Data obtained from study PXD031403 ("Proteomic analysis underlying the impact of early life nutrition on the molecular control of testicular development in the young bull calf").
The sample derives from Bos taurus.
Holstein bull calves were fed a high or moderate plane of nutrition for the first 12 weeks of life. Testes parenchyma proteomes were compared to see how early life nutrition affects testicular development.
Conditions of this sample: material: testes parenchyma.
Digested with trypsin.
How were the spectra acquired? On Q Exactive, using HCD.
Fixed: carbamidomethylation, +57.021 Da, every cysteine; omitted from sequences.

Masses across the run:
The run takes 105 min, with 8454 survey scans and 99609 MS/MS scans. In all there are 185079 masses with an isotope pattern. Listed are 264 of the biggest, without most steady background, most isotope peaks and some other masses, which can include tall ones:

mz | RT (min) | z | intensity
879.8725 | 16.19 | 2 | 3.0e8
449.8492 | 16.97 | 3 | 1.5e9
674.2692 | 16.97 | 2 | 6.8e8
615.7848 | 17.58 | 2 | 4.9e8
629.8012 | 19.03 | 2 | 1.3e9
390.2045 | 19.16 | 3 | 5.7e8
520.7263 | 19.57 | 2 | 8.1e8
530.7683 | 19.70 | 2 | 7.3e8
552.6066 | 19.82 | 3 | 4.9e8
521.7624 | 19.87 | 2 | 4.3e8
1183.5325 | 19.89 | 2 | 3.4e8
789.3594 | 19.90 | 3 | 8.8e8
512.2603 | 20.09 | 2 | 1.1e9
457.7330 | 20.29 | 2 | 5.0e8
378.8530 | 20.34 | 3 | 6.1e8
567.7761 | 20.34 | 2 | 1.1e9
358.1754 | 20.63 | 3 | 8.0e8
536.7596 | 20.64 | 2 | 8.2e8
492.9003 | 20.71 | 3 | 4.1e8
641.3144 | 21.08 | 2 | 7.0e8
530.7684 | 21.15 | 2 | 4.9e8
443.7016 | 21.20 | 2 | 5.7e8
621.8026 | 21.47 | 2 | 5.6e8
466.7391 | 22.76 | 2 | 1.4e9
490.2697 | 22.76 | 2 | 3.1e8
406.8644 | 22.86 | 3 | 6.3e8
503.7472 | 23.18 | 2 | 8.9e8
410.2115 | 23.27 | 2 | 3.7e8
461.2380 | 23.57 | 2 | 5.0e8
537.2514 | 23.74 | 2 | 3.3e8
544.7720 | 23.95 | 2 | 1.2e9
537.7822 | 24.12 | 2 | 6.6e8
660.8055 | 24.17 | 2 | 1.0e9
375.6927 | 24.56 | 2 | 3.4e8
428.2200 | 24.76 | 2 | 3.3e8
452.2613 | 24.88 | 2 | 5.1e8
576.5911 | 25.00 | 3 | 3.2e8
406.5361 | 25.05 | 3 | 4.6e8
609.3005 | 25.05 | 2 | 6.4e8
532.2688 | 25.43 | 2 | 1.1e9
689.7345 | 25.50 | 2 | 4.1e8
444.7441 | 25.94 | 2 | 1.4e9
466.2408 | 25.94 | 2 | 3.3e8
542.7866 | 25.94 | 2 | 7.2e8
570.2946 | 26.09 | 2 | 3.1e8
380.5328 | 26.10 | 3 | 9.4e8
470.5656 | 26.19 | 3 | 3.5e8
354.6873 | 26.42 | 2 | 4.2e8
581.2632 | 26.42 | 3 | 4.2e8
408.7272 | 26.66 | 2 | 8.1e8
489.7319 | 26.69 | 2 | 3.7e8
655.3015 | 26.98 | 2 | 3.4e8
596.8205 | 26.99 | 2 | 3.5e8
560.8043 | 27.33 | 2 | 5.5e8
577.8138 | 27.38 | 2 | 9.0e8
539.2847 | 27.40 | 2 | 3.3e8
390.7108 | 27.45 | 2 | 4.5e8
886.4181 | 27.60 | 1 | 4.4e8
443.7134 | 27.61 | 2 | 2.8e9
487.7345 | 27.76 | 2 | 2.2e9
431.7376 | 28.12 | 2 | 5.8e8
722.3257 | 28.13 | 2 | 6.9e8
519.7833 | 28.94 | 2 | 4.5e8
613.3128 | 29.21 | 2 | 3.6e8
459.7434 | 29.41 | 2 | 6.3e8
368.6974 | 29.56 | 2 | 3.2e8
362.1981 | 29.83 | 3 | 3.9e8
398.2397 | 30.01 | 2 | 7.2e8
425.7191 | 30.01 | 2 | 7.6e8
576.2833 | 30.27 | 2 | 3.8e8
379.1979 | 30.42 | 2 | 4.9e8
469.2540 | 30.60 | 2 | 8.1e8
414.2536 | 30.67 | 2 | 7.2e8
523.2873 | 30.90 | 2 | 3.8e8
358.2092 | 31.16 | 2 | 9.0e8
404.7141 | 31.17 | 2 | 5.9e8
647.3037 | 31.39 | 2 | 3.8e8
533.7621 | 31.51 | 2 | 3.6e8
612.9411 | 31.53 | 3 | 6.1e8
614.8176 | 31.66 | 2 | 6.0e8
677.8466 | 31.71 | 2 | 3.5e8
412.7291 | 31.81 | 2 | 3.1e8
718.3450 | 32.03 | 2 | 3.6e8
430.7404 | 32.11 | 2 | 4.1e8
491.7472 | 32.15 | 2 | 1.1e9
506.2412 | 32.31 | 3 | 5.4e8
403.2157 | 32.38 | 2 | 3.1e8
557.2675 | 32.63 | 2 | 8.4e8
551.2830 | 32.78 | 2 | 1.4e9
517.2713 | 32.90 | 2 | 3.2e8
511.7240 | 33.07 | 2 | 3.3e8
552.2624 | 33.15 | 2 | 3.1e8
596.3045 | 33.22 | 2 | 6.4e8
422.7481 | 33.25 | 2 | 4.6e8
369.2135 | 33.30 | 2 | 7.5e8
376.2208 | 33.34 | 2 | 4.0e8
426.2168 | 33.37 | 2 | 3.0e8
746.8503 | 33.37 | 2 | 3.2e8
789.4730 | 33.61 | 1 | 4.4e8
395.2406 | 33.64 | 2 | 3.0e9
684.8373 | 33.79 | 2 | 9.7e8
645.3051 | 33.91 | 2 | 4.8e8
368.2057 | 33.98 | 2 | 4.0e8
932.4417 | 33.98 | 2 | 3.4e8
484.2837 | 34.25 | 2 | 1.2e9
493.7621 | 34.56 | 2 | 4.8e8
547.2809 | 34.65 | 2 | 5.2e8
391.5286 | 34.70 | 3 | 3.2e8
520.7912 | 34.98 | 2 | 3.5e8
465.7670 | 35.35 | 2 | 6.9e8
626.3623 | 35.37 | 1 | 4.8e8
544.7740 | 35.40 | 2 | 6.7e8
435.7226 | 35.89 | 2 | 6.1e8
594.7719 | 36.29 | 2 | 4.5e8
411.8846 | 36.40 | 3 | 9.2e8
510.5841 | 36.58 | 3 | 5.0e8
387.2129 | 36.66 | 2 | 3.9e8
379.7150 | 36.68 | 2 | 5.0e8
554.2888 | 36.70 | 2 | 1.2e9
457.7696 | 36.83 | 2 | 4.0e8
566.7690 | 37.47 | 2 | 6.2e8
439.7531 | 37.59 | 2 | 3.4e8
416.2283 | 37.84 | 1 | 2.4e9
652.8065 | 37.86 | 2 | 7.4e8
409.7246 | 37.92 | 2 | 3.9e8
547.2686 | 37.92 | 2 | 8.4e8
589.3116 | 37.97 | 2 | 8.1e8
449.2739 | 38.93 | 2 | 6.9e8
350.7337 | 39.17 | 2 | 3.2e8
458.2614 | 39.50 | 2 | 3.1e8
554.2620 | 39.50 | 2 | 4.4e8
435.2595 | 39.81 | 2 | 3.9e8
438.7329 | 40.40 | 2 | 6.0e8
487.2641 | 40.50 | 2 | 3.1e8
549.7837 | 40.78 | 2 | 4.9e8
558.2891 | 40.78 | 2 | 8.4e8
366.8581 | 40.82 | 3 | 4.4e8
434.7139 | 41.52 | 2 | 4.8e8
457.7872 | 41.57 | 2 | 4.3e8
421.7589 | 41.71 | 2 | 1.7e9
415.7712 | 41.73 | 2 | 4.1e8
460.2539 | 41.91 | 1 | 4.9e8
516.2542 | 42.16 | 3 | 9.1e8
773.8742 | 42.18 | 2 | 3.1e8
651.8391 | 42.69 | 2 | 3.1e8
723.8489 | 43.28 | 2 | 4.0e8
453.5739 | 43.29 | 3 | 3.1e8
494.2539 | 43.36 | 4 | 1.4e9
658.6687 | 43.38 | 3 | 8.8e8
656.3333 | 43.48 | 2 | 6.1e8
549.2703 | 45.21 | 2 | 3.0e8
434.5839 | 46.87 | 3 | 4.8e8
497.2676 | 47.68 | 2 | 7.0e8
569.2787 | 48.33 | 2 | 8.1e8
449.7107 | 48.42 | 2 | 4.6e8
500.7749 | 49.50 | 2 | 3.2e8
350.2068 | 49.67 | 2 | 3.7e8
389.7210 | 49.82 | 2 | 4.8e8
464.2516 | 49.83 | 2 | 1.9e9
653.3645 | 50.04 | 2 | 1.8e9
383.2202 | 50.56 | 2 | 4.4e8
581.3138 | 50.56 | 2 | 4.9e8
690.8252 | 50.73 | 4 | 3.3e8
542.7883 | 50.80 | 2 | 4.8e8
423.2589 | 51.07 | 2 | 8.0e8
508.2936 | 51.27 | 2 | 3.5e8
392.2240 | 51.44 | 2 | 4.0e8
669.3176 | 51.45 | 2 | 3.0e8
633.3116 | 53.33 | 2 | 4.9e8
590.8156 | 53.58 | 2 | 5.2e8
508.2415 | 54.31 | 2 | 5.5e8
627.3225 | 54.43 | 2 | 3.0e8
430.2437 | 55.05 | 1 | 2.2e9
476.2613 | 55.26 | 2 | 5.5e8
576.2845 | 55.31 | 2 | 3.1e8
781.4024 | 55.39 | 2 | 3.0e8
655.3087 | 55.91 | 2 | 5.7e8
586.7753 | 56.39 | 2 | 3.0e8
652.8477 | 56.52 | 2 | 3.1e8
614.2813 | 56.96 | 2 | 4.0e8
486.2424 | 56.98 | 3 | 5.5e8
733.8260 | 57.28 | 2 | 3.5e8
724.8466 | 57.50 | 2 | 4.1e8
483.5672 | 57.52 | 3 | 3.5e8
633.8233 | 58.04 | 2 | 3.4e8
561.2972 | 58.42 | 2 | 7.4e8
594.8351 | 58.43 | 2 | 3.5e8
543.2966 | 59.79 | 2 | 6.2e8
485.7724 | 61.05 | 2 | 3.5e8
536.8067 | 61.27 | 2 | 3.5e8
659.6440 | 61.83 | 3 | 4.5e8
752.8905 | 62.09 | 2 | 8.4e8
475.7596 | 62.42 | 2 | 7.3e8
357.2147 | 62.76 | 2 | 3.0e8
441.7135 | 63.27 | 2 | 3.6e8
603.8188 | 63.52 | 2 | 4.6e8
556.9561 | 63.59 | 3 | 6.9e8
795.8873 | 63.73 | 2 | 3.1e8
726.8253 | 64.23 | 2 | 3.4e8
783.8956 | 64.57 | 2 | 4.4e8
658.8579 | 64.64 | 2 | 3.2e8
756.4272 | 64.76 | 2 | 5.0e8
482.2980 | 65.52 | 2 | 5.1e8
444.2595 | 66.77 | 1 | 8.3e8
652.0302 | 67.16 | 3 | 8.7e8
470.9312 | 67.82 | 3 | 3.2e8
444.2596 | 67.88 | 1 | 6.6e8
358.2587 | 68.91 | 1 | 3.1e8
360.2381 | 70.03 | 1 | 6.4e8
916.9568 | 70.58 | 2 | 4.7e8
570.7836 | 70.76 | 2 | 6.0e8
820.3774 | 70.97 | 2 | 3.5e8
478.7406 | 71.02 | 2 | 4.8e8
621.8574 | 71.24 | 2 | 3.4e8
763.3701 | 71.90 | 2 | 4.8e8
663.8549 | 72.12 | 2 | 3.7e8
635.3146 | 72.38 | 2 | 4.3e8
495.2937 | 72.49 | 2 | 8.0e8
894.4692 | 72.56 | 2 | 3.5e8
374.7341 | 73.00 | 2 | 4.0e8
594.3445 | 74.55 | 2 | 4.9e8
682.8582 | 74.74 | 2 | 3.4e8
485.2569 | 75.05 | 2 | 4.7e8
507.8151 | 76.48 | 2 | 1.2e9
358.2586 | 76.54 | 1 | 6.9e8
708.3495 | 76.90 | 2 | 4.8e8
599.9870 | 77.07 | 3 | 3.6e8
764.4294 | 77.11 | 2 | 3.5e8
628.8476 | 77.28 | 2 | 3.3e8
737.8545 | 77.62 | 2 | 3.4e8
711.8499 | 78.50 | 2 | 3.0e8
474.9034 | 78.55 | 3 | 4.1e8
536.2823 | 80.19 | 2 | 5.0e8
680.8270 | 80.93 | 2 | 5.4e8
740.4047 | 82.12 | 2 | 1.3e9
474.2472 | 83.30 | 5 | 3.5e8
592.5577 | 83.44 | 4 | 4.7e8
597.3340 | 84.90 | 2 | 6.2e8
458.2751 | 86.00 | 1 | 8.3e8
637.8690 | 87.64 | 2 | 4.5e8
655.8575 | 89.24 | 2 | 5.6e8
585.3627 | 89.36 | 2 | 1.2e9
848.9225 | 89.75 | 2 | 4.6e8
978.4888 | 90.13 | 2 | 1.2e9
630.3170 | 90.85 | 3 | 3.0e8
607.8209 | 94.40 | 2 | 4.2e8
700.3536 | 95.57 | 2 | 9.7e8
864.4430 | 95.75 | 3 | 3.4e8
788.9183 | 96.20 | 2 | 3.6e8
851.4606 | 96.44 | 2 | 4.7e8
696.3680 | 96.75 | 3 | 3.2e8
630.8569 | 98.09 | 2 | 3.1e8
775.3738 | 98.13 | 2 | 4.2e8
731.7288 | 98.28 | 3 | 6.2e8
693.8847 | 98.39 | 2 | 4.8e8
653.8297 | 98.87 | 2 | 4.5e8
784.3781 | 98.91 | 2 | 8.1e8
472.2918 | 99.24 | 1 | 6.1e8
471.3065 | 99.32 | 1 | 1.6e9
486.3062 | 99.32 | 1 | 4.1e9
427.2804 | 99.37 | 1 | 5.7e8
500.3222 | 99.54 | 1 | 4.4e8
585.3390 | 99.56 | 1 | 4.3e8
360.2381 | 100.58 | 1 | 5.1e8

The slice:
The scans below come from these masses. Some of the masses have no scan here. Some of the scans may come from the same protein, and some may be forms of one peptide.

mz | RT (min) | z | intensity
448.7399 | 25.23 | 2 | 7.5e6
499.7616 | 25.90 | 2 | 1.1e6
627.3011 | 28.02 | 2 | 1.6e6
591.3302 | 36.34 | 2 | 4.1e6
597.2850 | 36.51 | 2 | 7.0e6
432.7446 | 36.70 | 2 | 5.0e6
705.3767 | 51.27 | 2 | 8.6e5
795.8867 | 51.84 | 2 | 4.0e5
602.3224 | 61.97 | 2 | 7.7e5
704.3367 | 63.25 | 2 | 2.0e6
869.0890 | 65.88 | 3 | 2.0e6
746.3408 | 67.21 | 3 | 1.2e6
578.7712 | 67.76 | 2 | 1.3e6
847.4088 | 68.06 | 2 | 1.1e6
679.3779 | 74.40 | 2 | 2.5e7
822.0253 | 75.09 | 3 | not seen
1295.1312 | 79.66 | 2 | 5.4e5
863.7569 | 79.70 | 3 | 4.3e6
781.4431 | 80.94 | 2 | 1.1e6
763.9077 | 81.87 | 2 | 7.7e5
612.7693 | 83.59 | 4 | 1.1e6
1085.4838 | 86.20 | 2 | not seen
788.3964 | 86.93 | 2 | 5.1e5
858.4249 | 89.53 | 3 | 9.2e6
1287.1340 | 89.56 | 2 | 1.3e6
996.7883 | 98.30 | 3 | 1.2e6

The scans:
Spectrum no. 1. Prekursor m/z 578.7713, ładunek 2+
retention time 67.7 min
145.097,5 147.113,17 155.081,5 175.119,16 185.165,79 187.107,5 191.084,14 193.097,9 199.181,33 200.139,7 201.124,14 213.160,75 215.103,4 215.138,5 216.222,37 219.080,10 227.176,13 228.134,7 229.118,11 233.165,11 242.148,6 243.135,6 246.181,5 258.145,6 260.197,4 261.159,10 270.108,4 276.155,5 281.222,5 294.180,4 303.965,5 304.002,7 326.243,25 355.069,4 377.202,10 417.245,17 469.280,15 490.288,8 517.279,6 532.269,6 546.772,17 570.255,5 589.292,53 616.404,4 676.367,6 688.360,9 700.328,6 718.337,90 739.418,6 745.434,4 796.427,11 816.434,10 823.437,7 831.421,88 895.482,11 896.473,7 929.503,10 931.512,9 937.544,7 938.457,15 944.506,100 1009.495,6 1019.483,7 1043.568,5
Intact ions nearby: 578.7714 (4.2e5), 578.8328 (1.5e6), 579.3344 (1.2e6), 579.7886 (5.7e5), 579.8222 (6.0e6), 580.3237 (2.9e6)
Annotation: 147.113 y1, 276.155 y2, 377.202 y3, 490.288 y4, 676.367 y5, 823.437 y6, 938.457 y7, 1009.495 y8, 219.080 b2, 258.145 y2-H2O, 155.081 b2-CH4SO, 270.108 b3-CH4SO, 191.084 a2, 546.772 p-CH4SO^2+, 570.255 p-NH3^2+
Possible identities:
#1 M(ox)ADFWLTEK - very likely
Source protein: Large ribosomal subunit protein bL17m (MRPL17, Q3T0L3)

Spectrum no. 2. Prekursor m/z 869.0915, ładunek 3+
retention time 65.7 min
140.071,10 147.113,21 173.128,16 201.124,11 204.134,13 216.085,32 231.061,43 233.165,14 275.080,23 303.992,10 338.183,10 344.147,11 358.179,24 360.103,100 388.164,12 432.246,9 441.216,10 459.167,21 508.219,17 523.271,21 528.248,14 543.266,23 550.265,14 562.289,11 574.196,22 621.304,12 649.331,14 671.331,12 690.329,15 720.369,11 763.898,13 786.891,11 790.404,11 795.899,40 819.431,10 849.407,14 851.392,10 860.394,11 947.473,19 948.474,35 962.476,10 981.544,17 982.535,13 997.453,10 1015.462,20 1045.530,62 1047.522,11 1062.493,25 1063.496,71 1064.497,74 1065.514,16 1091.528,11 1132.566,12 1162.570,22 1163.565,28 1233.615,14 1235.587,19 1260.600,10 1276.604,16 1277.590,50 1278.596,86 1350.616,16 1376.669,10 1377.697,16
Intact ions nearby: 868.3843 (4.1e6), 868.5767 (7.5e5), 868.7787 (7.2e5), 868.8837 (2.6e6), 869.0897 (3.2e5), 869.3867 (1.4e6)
Annotation: 147.113 y1, 550.265 y5, 649.331 y6, 819.431 y8, 948.474 y9, 1045.530 y10, 523.271 y10^2+, 1132.566 y11, 1233.615 y12, 795.899 y15^2+, 201.124 b2, 1015.462 b10, 763.898 y15-CH4SO^2+, 786.891 y15-H2O^2+, 997.453 b10-H2O, 173.128 a2, 358.179 PLM(ox) internal
Possible identities:
#1 SLQDEGQSAVPLM(ox)TSPEAVVAM(ox)GQK - very likely
Source protein: Microtubule-associated protein 4 (MAP4, P36225)

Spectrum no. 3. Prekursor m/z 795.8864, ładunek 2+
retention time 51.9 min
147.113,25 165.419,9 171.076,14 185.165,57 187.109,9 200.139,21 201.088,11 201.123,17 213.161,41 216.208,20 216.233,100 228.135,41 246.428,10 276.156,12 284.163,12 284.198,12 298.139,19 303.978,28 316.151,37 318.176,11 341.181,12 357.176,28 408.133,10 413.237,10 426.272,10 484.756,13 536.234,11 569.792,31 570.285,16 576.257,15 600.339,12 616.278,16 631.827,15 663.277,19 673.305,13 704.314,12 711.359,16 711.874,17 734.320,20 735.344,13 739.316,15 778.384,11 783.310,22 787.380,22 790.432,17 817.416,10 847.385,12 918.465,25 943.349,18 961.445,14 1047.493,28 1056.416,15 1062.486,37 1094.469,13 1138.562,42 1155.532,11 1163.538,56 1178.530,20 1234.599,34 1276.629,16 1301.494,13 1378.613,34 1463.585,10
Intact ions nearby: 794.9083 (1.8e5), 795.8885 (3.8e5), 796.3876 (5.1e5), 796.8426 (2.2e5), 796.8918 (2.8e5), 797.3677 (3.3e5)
Annotation: 147.113 y1, 318.176 y3, 576.257 y5, 704.314 y6, 817.416 y7, 918.465 y8, 1047.493 y9, 1178.530 y10, 1378.613 y12, 213.161 b2, 284.198 b3, 413.237 b4, 187.109 y2-NH3, 185.165 a2, 787.380 p-NH3^2+
Possible identities:
#1 LVAEMETLQEENGK - near certain
Source protein: Protein KASH5 (KASH5, Q2T9R2)

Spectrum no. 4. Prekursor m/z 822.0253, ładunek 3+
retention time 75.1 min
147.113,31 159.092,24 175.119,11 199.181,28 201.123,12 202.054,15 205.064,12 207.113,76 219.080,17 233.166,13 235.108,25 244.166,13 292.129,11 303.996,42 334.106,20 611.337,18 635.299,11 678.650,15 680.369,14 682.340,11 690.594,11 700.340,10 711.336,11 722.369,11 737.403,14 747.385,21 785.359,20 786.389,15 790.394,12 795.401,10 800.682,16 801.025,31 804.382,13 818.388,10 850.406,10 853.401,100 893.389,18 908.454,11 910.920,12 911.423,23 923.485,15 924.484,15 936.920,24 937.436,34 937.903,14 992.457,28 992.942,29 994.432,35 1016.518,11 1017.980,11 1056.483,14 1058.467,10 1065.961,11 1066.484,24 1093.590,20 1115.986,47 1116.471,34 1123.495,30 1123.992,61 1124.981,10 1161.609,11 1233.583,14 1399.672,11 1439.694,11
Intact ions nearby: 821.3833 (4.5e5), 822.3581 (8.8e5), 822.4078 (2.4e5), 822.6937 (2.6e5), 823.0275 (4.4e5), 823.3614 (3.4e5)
Annotation: 175.119 y1, 680.369 y6, 795.401 y7, 853.401 y14^2+, 910.920 y15^2+, 992.457 y16^2+, 1065.961 y17^2+, 1123.495 y18^2+, 219.080 b2, 334.106 b3, 911.423 y15^2+ M+1, 1123.992 y18^2+ M+1
Possible identities:
#1 AM(ox)DFYDPERHDEFDFISGTR - very likely
Source protein: 3'-phosphoadenosine 5'-phosphosulfate synthase 2 (PAPSS2, A0AAA9SQ55)

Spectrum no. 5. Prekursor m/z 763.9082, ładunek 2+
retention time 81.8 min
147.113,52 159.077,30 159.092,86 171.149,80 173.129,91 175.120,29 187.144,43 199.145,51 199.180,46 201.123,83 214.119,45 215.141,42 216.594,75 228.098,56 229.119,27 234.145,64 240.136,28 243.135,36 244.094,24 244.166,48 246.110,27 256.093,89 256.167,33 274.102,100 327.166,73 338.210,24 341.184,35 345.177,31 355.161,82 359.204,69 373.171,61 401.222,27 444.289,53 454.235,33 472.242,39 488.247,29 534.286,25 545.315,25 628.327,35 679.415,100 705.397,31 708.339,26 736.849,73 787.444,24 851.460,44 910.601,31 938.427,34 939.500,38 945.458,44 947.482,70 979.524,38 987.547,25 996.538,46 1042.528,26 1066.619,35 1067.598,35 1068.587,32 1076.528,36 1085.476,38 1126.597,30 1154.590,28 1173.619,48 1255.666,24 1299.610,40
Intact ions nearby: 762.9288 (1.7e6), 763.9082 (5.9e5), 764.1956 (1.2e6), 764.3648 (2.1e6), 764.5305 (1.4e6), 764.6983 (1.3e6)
Annotation: 147.113 y1, 244.166 y2, 679.415 y7, 851.460 y9, 979.524 y10, 1126.597 y11, 215.141 b2, 401.222 b3, 945.458 b8, 187.144 a2, 159.092 imm W
Possible identities:
#1 TIWFQGDPGPLAPK - very likely
Source protein: Endonuclease 8-like 1 (NEIL1, F1MGF3)

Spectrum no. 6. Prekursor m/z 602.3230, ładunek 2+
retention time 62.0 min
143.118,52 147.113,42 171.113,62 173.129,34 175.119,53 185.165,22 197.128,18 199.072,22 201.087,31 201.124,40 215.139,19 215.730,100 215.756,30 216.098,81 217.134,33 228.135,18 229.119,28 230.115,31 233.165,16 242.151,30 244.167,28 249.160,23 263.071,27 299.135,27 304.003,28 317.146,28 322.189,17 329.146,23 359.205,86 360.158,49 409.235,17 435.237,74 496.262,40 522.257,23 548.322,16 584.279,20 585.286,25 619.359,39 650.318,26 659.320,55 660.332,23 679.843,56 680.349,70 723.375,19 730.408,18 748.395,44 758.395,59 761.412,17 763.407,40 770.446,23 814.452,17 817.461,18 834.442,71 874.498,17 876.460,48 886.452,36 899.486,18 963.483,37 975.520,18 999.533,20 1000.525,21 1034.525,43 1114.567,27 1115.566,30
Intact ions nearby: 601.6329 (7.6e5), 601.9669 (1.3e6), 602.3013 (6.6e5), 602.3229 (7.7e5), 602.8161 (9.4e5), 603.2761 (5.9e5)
Annotation: 175.119 y1, 435.237 y3, 548.322 y4, 619.359 y5, 748.395 y6, 876.460 y7, 975.520 y8, 229.119 b2, 585.286 b5, 201.124 a2
Possible identities:
#1 LDVQEAIPYR - near certain
Source protein: NEDD4 binding protein 2 (N4BP2, E1BIJ5)
Likely co-fragmented peptide: TNTQPFDLQVYHPSR, charge 3, m/z 601.63; its peaks: 216.098 b2, 317.146 b3, 359.205 y3, 496.262 y4, 758.395 y6, 886.452 y7, 1114.567 y9

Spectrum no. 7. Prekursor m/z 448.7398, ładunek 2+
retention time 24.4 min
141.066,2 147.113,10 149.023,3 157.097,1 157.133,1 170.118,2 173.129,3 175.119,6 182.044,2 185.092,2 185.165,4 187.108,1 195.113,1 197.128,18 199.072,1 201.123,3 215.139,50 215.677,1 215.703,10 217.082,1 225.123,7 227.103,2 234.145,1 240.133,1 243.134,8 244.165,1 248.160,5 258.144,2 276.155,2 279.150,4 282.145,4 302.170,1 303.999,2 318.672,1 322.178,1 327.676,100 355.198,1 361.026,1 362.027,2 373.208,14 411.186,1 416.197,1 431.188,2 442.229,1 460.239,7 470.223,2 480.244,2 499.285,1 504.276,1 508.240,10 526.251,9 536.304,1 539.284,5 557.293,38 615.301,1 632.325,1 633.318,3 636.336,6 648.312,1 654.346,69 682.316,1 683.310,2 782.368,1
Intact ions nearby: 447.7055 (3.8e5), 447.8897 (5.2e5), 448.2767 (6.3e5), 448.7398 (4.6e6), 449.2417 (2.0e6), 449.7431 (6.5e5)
Annotation: 147.113 y1, 276.155 y2, 373.208 y3, 460.239 y4, 557.293 y5, 279.150 y5^2+, 654.346 y6, 327.676 y6^2+, 243.134 b2, 258.144 y2-H2O, 355.198 y3-H2O, 442.229 y4-H2O, 539.284 y5-H2O, 636.336 y6-H2O, 318.672 y6-H2O^2+, 225.123 b2-H2O, 322.178 b3-H2O, 215.139 a2, 157.097 PS-CO internal, 185.092 PS internal, 195.113 PP internal, 227.103 PE internal, 282.145 PPS internal, 411.186 PSPE internal, 508.240 PPSPE internal
Possible identities:
#1 ELPPSPEK - near certain
Source protein: Microtubule-associated protein 4 (MAP4, P36225)

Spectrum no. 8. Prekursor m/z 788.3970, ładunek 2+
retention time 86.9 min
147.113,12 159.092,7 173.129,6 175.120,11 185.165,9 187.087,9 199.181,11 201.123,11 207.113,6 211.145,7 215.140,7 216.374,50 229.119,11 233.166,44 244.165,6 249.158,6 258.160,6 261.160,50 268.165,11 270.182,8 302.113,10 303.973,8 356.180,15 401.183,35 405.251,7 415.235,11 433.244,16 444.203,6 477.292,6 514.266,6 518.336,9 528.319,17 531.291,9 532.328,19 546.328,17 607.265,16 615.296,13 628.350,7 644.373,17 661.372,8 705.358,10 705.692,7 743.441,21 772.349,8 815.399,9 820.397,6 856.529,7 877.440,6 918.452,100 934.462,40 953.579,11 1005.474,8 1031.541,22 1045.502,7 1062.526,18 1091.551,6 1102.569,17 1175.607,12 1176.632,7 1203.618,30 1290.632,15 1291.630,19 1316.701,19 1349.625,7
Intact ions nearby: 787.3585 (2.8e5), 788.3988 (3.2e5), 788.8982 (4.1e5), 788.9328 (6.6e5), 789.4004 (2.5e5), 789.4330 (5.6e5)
Annotation: 175.120 y1, 532.328 y4, 661.372 y5, 877.440 y7, 934.462 y8, 1062.526 y9, 1175.607 y10, 1290.632 y11, 401.183 b3, 514.266 b4, 1045.502 y9-NH3, 258.160 a2, 159.092 imm W, 1291.630 y11 M+1
Possible identities:
#1 VWDLQGSEEPLFR - near certain
Source protein: WD repeat-containing protein 74 (WDR74, Q58D06)

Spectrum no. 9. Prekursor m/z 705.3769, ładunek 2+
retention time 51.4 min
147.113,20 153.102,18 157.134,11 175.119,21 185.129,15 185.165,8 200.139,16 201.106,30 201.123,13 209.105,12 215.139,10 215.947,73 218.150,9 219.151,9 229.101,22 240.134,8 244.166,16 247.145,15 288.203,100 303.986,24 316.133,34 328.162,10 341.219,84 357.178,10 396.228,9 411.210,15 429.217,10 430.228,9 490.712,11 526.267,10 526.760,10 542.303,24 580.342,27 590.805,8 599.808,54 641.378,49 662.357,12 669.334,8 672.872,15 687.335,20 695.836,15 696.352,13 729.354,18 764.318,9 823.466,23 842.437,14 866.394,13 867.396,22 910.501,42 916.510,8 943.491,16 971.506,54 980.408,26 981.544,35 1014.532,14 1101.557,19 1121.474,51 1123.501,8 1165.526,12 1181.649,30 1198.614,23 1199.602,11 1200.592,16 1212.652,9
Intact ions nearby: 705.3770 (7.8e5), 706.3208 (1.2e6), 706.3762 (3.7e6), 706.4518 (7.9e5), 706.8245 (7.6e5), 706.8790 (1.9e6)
Annotation: 147.113 y1, 244.166 y2, 341.219 y3, 580.342 y6, 823.466 y9, 910.501 y10, 981.544 y11, 1181.649 y13, 229.101 b2, 316.133 b3, 429.217 b4, 411.210 b4-H2O, 201.106 a2, 240.134 PAA internal
Possible identities:
#1 PMSLASGSVPAAPPK - near certain
Source protein: Microtubule-associated protein 4 (MAP4, P36225)

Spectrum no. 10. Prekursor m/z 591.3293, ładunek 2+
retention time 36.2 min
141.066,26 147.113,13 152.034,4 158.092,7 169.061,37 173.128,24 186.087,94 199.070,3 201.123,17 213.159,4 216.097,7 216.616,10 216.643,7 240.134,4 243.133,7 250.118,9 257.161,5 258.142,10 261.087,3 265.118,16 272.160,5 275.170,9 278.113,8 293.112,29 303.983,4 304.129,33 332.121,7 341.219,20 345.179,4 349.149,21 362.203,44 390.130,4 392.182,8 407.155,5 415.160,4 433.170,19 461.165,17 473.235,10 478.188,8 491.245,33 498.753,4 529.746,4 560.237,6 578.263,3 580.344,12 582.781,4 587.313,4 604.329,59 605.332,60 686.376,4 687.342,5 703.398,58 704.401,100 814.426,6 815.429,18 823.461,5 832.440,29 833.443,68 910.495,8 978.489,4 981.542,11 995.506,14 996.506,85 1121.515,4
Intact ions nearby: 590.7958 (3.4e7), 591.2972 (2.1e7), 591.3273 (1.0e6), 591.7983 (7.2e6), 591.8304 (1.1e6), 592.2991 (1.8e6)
Annotation: 147.113 y1, 341.219 y3, 580.344 y6, 823.461 y9, 910.495 y10, 981.542 y11, 201.123 b2, 272.160 b3, 173.128 a2
Possible identities:
#1 SLASGSVPAAPPK - toss-up
Source protein: Microtubule-associated protein 4 (MAP4, P36225), if the peptide is right

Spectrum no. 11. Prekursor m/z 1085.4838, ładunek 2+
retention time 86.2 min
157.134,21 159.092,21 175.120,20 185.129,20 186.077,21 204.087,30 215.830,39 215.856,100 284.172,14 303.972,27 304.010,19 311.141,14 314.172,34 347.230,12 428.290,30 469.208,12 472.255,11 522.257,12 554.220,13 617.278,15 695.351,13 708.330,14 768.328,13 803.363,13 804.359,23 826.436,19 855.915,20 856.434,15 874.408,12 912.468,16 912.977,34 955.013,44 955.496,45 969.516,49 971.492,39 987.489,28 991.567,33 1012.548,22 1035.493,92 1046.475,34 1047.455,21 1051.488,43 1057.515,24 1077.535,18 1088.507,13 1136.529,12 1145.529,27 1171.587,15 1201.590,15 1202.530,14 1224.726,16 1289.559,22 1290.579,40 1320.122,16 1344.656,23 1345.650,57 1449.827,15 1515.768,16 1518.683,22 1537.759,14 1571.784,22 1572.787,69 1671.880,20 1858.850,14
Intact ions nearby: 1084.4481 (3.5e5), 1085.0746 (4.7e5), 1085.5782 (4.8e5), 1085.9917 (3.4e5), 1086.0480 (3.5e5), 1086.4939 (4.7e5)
Annotation: 284.172 y2, 617.278 y5, 803.363 y6, 1202.530 y10, 1289.559 y11, 311.141 b2, 554.220 b4, 768.328 b6, 159.092 imm W
Possible identities:
#1 YFDQVDISNGLDWSMDHK - very likely
Source protein: Regucalcin (RGN, Q9TTJ5)

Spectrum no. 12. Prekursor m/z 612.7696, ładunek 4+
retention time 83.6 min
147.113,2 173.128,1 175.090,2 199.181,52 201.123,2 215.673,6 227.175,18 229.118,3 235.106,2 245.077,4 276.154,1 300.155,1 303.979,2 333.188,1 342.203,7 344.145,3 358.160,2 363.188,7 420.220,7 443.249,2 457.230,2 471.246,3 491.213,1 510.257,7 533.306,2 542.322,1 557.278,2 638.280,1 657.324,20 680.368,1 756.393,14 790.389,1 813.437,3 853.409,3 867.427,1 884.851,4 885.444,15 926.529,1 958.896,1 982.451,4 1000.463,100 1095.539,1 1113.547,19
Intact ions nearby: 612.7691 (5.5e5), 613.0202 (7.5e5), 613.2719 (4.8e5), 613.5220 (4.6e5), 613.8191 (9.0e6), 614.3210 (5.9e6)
Annotation: 333.188 y3, 420.220 y4, 533.306 y5, 680.368 y6, 853.409 y14^2+, 884.851 b14^2+, 175.090 a2
Possible identities:
#1 AMDFYDPERHDEFDFISGTR - very likely
Source protein: 3'-phosphoadenosine 5'-phosphosulfate synthase 2 (PAPSS2, A0AAA9SQ55)

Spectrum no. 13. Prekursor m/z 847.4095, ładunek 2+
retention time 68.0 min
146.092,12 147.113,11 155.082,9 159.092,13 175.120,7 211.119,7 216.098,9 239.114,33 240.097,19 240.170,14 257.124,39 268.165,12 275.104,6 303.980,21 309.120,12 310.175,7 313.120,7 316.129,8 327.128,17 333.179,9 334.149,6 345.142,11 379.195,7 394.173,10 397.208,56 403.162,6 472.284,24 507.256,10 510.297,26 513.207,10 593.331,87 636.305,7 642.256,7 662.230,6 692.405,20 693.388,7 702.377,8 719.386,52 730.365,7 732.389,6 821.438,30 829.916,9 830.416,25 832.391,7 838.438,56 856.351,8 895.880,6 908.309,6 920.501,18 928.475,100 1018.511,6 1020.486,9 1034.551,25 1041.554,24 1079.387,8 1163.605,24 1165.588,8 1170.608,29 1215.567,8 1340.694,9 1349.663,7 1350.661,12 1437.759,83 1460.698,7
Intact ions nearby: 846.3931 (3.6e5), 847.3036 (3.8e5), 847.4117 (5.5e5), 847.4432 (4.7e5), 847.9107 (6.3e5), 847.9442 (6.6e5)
Annotation: 147.113 y1, 310.175 y2, 397.208 y3, 593.331 y5, 692.405 y6, 821.438 y7, 920.501 y8, 1034.551 y9, 1163.605 y10, 1349.663 y11, 345.142 b3, 379.195 y3-H2O, 1460.698 y12-NH3, 730.365 y12-H2O^2+, 327.128 b3-H2O, 513.207 b4-H2O, 642.256 b5-H2O, 856.351 b7-NH3, 159.092 imm W
Possible identities:
#1 ESQWENVEVPVSYK - near certain
Source protein: Zinc finger protein 307 (ZKSCAN4, E1BHH2)
Likely co-fragmented peptide: QQPGIELPETEPSLR, charge 2, m/z 847.44; its peaks: 175.120 y1, 257.124 b2, 702.377 y6, 928.475 y8, 1041.554 y9, 1437.759 y13

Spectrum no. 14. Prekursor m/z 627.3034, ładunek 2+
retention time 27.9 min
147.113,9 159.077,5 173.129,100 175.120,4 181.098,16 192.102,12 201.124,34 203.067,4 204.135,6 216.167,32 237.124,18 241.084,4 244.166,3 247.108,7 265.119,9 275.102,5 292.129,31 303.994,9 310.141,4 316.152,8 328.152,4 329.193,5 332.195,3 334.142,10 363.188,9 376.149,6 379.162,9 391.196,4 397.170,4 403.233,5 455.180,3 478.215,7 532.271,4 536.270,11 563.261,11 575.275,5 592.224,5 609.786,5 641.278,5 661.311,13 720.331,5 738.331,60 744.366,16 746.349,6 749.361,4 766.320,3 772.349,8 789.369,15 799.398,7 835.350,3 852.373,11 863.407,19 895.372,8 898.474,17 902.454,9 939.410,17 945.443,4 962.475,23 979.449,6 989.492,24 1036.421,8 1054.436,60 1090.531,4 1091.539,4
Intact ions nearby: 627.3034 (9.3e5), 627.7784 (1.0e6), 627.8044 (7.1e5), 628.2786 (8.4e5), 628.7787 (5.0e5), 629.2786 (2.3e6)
Annotation: 147.113 y1, 204.135 y2, 332.195 y3, 403.233 y4, 532.271 y5, 661.311 y6, 789.369 y7, 902.454 y8, 989.492 y9, 1090.531 y10, 265.119 b2, 772.349 y7-NH3, 247.108 b2-H2O, 334.142 b3-H2O, 575.275 b5-H2O, 237.124 a2, 1091.539 y10 M+1
Possible identities:
#1 YTSLQEEAQGK - near certain
Source protein: Kinesin-like protein (KIF3A, A0AAA9SDE6)
Likely co-fragmented peptide: SIDSNPYDTDK, charge 2, m/z 627.78; its peaks: 201.124 b2, 316.152 b3, 363.188 y3, 478.215 y4, 641.278 y5, 738.331 y6, 852.373 y7, 939.410 y8, 1054.436 y9

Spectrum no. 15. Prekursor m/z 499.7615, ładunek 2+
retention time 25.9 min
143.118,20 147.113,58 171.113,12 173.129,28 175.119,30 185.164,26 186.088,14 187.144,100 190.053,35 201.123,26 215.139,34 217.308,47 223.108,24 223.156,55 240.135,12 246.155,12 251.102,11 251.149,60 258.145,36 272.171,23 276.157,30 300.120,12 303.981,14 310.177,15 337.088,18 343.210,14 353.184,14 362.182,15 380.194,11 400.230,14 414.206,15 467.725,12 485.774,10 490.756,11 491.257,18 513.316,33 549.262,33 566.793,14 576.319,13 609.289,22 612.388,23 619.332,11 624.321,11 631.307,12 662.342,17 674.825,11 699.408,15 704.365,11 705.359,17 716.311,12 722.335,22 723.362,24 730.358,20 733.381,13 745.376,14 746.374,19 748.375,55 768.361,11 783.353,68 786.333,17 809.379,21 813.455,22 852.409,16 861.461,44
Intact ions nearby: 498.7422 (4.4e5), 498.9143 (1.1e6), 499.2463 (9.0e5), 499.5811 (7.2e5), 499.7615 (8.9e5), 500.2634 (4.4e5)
Annotation: 147.113 y1, 276.157 y2, 619.332 y5, 748.375 y6, 861.461 y7, 251.149 b2, 380.194 b3, 723.362 b6, 362.182 b6^2+, 852.409 b7, 258.145 y2-H2O, 730.358 y6-H2O, 576.319 b5-H2O, 705.359 b6-H2O, 353.184 b6-H2O^2+, 223.156 a2, 490.756 p-H2O^2+, 491.257 p-NH3^2+
Possible identities:
#1 HLELTEEK - near certain
Source protein: NEDD4 binding protein 2 (N4BP2, E1BIJ5)

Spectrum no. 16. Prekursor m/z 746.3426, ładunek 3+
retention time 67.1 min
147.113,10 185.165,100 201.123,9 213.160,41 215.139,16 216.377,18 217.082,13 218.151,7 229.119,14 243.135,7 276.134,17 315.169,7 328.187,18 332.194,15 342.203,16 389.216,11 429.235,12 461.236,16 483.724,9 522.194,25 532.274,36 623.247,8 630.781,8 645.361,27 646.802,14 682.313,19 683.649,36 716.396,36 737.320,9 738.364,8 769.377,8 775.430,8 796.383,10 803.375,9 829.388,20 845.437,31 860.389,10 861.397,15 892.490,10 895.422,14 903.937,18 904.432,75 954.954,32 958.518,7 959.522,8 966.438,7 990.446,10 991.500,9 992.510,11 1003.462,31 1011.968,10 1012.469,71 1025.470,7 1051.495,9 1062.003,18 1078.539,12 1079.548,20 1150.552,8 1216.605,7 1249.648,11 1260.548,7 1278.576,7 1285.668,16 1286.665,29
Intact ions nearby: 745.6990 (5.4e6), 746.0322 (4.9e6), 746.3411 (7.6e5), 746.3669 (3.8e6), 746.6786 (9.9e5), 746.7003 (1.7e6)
Annotation: 682.313 y6, 829.388 y7, 966.438 y8, 483.724 y8^2+, 646.802 y12^2+, 683.649 y18^3+
Possible identities:
#1 TSPYDHMLPSAAHFSEYAGR - toss-up
Source protein: Sulfurtransferase (MPST, A0A3Q1M9D2), if the peptide is right

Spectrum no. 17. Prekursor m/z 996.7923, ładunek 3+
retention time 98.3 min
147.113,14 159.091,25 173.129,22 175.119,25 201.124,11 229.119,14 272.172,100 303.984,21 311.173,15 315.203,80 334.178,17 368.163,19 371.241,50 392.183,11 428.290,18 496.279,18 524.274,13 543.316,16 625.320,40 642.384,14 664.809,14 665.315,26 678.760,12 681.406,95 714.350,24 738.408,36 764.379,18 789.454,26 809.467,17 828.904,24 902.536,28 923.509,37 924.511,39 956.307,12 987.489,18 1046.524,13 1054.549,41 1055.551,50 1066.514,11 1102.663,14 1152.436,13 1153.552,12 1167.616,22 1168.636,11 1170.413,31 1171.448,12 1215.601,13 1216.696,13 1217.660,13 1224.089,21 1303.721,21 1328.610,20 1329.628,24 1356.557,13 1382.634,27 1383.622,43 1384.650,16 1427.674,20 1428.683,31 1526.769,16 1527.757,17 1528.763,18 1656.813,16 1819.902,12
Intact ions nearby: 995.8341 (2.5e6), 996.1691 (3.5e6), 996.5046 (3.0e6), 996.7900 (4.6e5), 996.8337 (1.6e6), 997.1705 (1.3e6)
Annotation: 147.113 y1, 315.203 y3, 428.290 y4, 543.316 y5, 642.384 y6, 789.454 y7, 902.536 y8, 1102.663 y10, 1216.696 y11, 1303.721 y12, 678.760 b11^2+, 201.124 y2-NH3, 1215.601 y22-H2O^2+, 956.307 b8-H2O, 1152.436 b10-H2O, 159.091 imm W
Possible identities:
#1 ENCHCGESPVWEEASNSLLFVDIPAK - very likely
Source protein: Regucalcin (RGN, Q9TTJ5)

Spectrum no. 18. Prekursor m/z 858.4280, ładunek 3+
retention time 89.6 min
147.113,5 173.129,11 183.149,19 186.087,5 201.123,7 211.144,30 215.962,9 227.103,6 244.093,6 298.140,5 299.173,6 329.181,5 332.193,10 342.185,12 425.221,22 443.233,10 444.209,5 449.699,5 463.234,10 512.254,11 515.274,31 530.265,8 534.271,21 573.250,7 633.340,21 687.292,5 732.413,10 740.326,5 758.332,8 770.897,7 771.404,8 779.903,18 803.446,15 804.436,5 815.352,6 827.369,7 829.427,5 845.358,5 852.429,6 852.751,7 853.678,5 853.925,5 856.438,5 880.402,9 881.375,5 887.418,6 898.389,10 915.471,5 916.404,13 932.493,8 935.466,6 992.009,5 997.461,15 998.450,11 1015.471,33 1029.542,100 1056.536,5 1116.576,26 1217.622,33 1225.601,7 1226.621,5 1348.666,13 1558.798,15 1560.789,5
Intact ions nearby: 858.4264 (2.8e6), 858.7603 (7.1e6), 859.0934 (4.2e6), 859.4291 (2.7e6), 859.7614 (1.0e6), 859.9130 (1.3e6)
Relative to scan 2, this peptide measures about 31.99 Da lighter. Shared peaks include scan 2's b2, b10 and y1. Moved by the same mass, divided by the ion's charge: that scan's y15^2+ to 779.903.
Annotation: 147.113 y1, 332.193 y3, 463.234 y4, 534.271 y5, 633.340 y6, 732.413 y7, 803.446 y8, 932.493 y9, 1029.542 y10, 515.274 y10^2+, 1116.576 y11, 1217.622 y12, 1348.666 y13, 1558.798 y15, 779.903 y15^2+, 201.123 b2, 329.181 b3, 444.209 b4, 573.250 b5, 758.332 b7, 845.358 b8, 916.404 b9, 1015.471 b10, 1225.601 b12, 770.897 y15-H2O^2+, 856.438 y17-NH3^2+, 992.009 y20-H2O^2+, 1056.536 y21-H2O^2+, 740.326 b7-H2O, 898.389 b9-H2O, 997.461 b10-H2O, 998.450 b10-NH3, 173.129 a2, 852.429 p-H2O^3+, 852.751 p-NH3^3+, 183.149 PL-CO internal, 186.087 GQ internal, 211.144 PL internal, 227.103 PE internal, 244.093 QD internal, 298.140 PEA internal, 342.185 PLM internal, 443.233 PLMT internal, 530.265 PLMTS internal, 771.404 y15-H2O^2+ M+1
Possible identities:
#1 SLQDEGQSAVPLMTSPEAVVAMGQK - near certain
Source protein: Microtubule-associated protein 4 (MAP4, P36225)

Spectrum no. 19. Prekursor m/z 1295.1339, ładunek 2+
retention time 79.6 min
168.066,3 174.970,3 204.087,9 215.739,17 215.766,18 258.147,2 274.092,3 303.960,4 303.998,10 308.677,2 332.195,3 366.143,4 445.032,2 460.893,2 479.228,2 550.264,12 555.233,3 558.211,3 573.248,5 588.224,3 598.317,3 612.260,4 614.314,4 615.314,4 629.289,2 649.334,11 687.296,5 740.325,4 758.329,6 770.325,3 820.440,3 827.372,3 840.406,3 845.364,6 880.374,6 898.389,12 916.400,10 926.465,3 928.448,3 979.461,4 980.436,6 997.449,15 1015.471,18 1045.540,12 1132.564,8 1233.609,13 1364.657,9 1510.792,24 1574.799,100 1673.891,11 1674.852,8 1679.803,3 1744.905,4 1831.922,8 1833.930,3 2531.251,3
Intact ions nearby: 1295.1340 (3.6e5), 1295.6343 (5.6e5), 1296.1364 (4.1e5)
Against scan 2, the neutral mass is about 16.00 Da lighter. Shared peaks include scan 2's b10, y5, y6, y10, y11 and y12.
Annotation: 332.195 y3, 479.228 y4, 550.264 y5, 649.334 y6, 1045.540 y10, 1132.564 y11, 1233.609 y12, 1364.657 y13, 1574.799 y15, 1673.891 y16, 1744.905 y17, 1831.922 y18, 573.248 b5, 758.329 b7, 845.364 b8, 916.400 b9, 1015.471 b10, 258.147 y2-NH3, 1510.792 y15-CH4SO, 555.233 b5-H2O, 612.260 b6-H2O, 740.325 b7-H2O, 898.389 b9-H2O, 997.449 b10-H2O
Possible identities:
#1 SLQDEGQSAVPLMTSPEAVVAM(ox)GQK - near certain
Source protein: Microtubule-associated protein 4 (MAP4, P36225)

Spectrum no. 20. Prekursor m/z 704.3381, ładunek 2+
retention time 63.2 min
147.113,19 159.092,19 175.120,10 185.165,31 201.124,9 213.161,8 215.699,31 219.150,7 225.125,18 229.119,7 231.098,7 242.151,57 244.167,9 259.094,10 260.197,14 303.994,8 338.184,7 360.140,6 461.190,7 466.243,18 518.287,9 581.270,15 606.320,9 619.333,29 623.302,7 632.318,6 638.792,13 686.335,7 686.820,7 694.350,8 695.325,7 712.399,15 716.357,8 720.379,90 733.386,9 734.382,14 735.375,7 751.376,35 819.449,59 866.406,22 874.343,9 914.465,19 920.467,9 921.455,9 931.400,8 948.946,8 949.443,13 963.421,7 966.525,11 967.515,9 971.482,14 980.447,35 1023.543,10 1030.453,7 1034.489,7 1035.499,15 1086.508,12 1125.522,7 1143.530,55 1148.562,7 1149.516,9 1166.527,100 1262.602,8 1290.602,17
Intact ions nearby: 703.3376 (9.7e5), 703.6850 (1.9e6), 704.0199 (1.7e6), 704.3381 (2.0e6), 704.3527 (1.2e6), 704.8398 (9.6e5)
Annotation: 175.120 y1, 338.184 y2, 466.243 y3, 581.270 y4, 694.350 y5, 751.376 y6, 866.406 y7, 980.447 y8, 1166.527 y9, 242.151 b2, 963.421 y8-NH3, 638.792 y10-H2O^2+, 225.125 b2-NH3, 159.092 imm W
Possible identities:
#1 IQWNDGLDQYR - near certain
Source protein: 3'-phosphoadenosine 5'-phosphosulfate synthase 2 (PAPSS2, A0AAA9SQ55)
Likely co-fragmented peptide: IVDRIDSDGDGFVTTEELK, charge 3, m/z 703.68; its peaks: 147.113 y1, 213.161 b2, 260.197 y2, 518.287 y4, 619.333 y5, 712.399 b6, 720.379 y6, 819.449 y7, 914.465 b8, 971.482 b9, 1023.543 y9, 1086.508 b10, 1143.530 b11, 1290.602 b12

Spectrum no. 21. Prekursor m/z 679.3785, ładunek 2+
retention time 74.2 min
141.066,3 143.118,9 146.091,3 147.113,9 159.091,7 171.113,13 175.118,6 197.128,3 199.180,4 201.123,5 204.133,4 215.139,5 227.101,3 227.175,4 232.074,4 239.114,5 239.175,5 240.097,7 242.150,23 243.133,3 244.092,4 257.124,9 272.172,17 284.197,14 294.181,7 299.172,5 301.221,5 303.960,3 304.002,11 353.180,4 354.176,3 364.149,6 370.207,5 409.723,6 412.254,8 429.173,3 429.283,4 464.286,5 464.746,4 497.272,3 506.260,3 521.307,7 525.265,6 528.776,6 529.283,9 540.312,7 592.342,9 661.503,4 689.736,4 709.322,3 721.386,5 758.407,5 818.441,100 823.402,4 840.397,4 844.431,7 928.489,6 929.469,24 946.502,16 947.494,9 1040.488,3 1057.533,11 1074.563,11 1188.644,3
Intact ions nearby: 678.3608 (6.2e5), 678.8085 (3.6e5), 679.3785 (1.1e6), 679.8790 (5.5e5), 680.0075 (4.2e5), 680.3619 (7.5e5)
Annotation: 147.113 y1, 294.181 y2, 464.286 y4, 521.307 y5, 592.342 y6, 721.386 y7, 818.441 y8, 409.723 y8^2+, 946.502 y9, 1074.563 y10, 171.113 b2, 284.197 b3, 412.254 b4, 540.312 b5, 928.489 y9-H2O, 929.469 y9-NH3, 464.746 y9-H2O^2+, 1057.533 y10-NH3, 528.776 y10-H2O^2+, 143.118 a2, 199.180 LL-CO internal, 227.101 PE internal, 227.175 LL internal, 242.150 LQ internal, 257.124 QQ internal, 299.172 AGGI internal, 354.176 QQP internal, 370.207 LQQ internal, 525.265 PEAGGI internal
Possible identities:
#1 GLLQQPEAGGIFK - near certain
Source protein: Regucalcin (RGN, Q9TTJ5)

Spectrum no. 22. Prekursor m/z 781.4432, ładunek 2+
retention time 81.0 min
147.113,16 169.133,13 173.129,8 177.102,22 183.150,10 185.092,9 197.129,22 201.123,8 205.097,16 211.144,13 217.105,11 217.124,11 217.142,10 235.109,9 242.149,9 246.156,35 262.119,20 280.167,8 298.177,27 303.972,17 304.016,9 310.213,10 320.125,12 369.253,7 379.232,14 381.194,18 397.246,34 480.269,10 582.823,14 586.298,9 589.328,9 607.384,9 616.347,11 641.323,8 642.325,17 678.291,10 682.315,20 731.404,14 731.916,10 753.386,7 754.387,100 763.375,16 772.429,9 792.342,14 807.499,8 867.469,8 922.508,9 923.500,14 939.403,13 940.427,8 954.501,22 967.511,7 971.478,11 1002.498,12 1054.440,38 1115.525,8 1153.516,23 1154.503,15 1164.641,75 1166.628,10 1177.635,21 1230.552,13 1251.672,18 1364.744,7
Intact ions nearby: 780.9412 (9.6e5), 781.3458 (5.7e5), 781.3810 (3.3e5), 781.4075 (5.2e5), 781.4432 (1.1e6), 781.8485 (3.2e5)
Annotation: 246.156 y2, 586.298 y6, 754.387 y8, 867.469 y9, 954.501 y10, 1164.641 y12, 582.823 y12^2+, 1251.672 y13, 1364.744 y14, 731.404 y15^2+, 197.129 b2, 310.213 b3, 397.246 b4, 607.384 b6, 807.499 b8, 379.232 b4-H2O, 169.133 a2, 369.253 a4, 772.429 p-NH3^2+, 173.129 LS-CO internal, 183.150 PL-CO internal, 185.092 SP internal, 201.123 LS internal, 211.144 PL internal, 280.167 PLS-H2O internal, 298.177 PLS internal
Possible identities:
#1 VPLSPLSLPAGPADAR as its M+1 isotope - near certain
Source protein: CREB-regulated transcription coactivator 2 (CRTC2, Q08E26)

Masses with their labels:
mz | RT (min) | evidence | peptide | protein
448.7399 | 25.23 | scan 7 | ELPPSPEK | MAP4
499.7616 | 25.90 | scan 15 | HLELTEEK | N4BP2
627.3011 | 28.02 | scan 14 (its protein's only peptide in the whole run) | YTSLQEEAQGK | KIF3A (rests on one peptide)
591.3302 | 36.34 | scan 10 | SLASGSVPAAPPK (only a guess) | MAP4, if the peptide is right
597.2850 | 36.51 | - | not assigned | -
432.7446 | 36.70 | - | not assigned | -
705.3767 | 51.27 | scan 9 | PMSLASGSVPAAPPK | MAP4
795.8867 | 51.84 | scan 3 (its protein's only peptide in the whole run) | LVAEMETLQEENGK | KASH5 (rests on one peptide)
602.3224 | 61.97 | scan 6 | LDVQEAIPYR | N4BP2
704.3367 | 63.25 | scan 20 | IQWNDGLDQYR | PAPSS2
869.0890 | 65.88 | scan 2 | SLQDEGQSAVPLM(ox)TSPEAVVAM(ox)GQK | MAP4
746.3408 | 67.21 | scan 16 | TSPYDHMLPSAAHFSEYAGR (uncertain) | MPST, if the peptide is right
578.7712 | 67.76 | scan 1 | M(ox)ADFWLTEK | MRPL17
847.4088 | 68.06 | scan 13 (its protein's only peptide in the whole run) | ESQWENVEVPVSYK | ZKSCAN4 (rests on one peptide)
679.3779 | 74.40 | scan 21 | GLLQQPEAGGIFK | RGN
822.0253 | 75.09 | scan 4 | AM(ox)DFYDPERHDEFDFISGTR | PAPSS2
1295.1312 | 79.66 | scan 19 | SLQDEGQSAVPLMTSPEAVVAM(ox)GQK | MAP4
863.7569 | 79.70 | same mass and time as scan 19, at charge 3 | SLQDEGQSAVPLMTSPEAVVAM(ox)GQK | MAP4
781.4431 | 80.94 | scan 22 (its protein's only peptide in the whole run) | VPLSPLSLPAGPADAR as its M+1 isotope | CRTC2 (rests on one peptide)
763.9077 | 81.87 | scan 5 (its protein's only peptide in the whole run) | TIWFQGDPGPLAPK | NEIL1 (rests on one peptide)
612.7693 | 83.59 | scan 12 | AMDFYDPERHDEFDFISGTR | PAPSS2
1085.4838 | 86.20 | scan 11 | YFDQVDISNGLDWSMDHK | RGN
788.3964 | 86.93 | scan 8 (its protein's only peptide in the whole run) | VWDLQGSEEPLFR | WDR74 (rests on one peptide)
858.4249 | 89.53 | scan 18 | SLQDEGQSAVPLMTSPEAVVAMGQK | MAP4
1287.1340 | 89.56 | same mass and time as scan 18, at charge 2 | SLQDEGQSAVPLMTSPEAVVAMGQK | MAP4
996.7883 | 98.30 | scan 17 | ENCHCGESPVWEEASNSLLFVDIPAK | RGN

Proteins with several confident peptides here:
- Scans 2, 7, 9, 18 and 19: 3 peptides of Microtubule-associated protein 4 (MAP4, P36225). These scans cover residues 558-582, 639-646 and 687-701 of its 1072 residues. Scan 10 may belong here too.
- Scans 4, 12 and 20: 2 peptides of 3'-phosphoadenosine 5'-phosphosulfate synthase 2 (PAPSS2, A0AAA9SQ55). These scans cover residues 383-393 and 567-586 of its 621 residues.
- Scans 6 and 15: 2 peptides of NEDD4 binding protein 2 (N4BP2, E1BIJ5). These scans cover residues 626-633 and 1057-1066 of its 1767 residues.
- Scans 11, 17 and 21: 3 peptides of Regucalcin (RGN, Q9TTJ5). These scans cover residues 12-37, 146-163 and 271-283 of its 299 residues.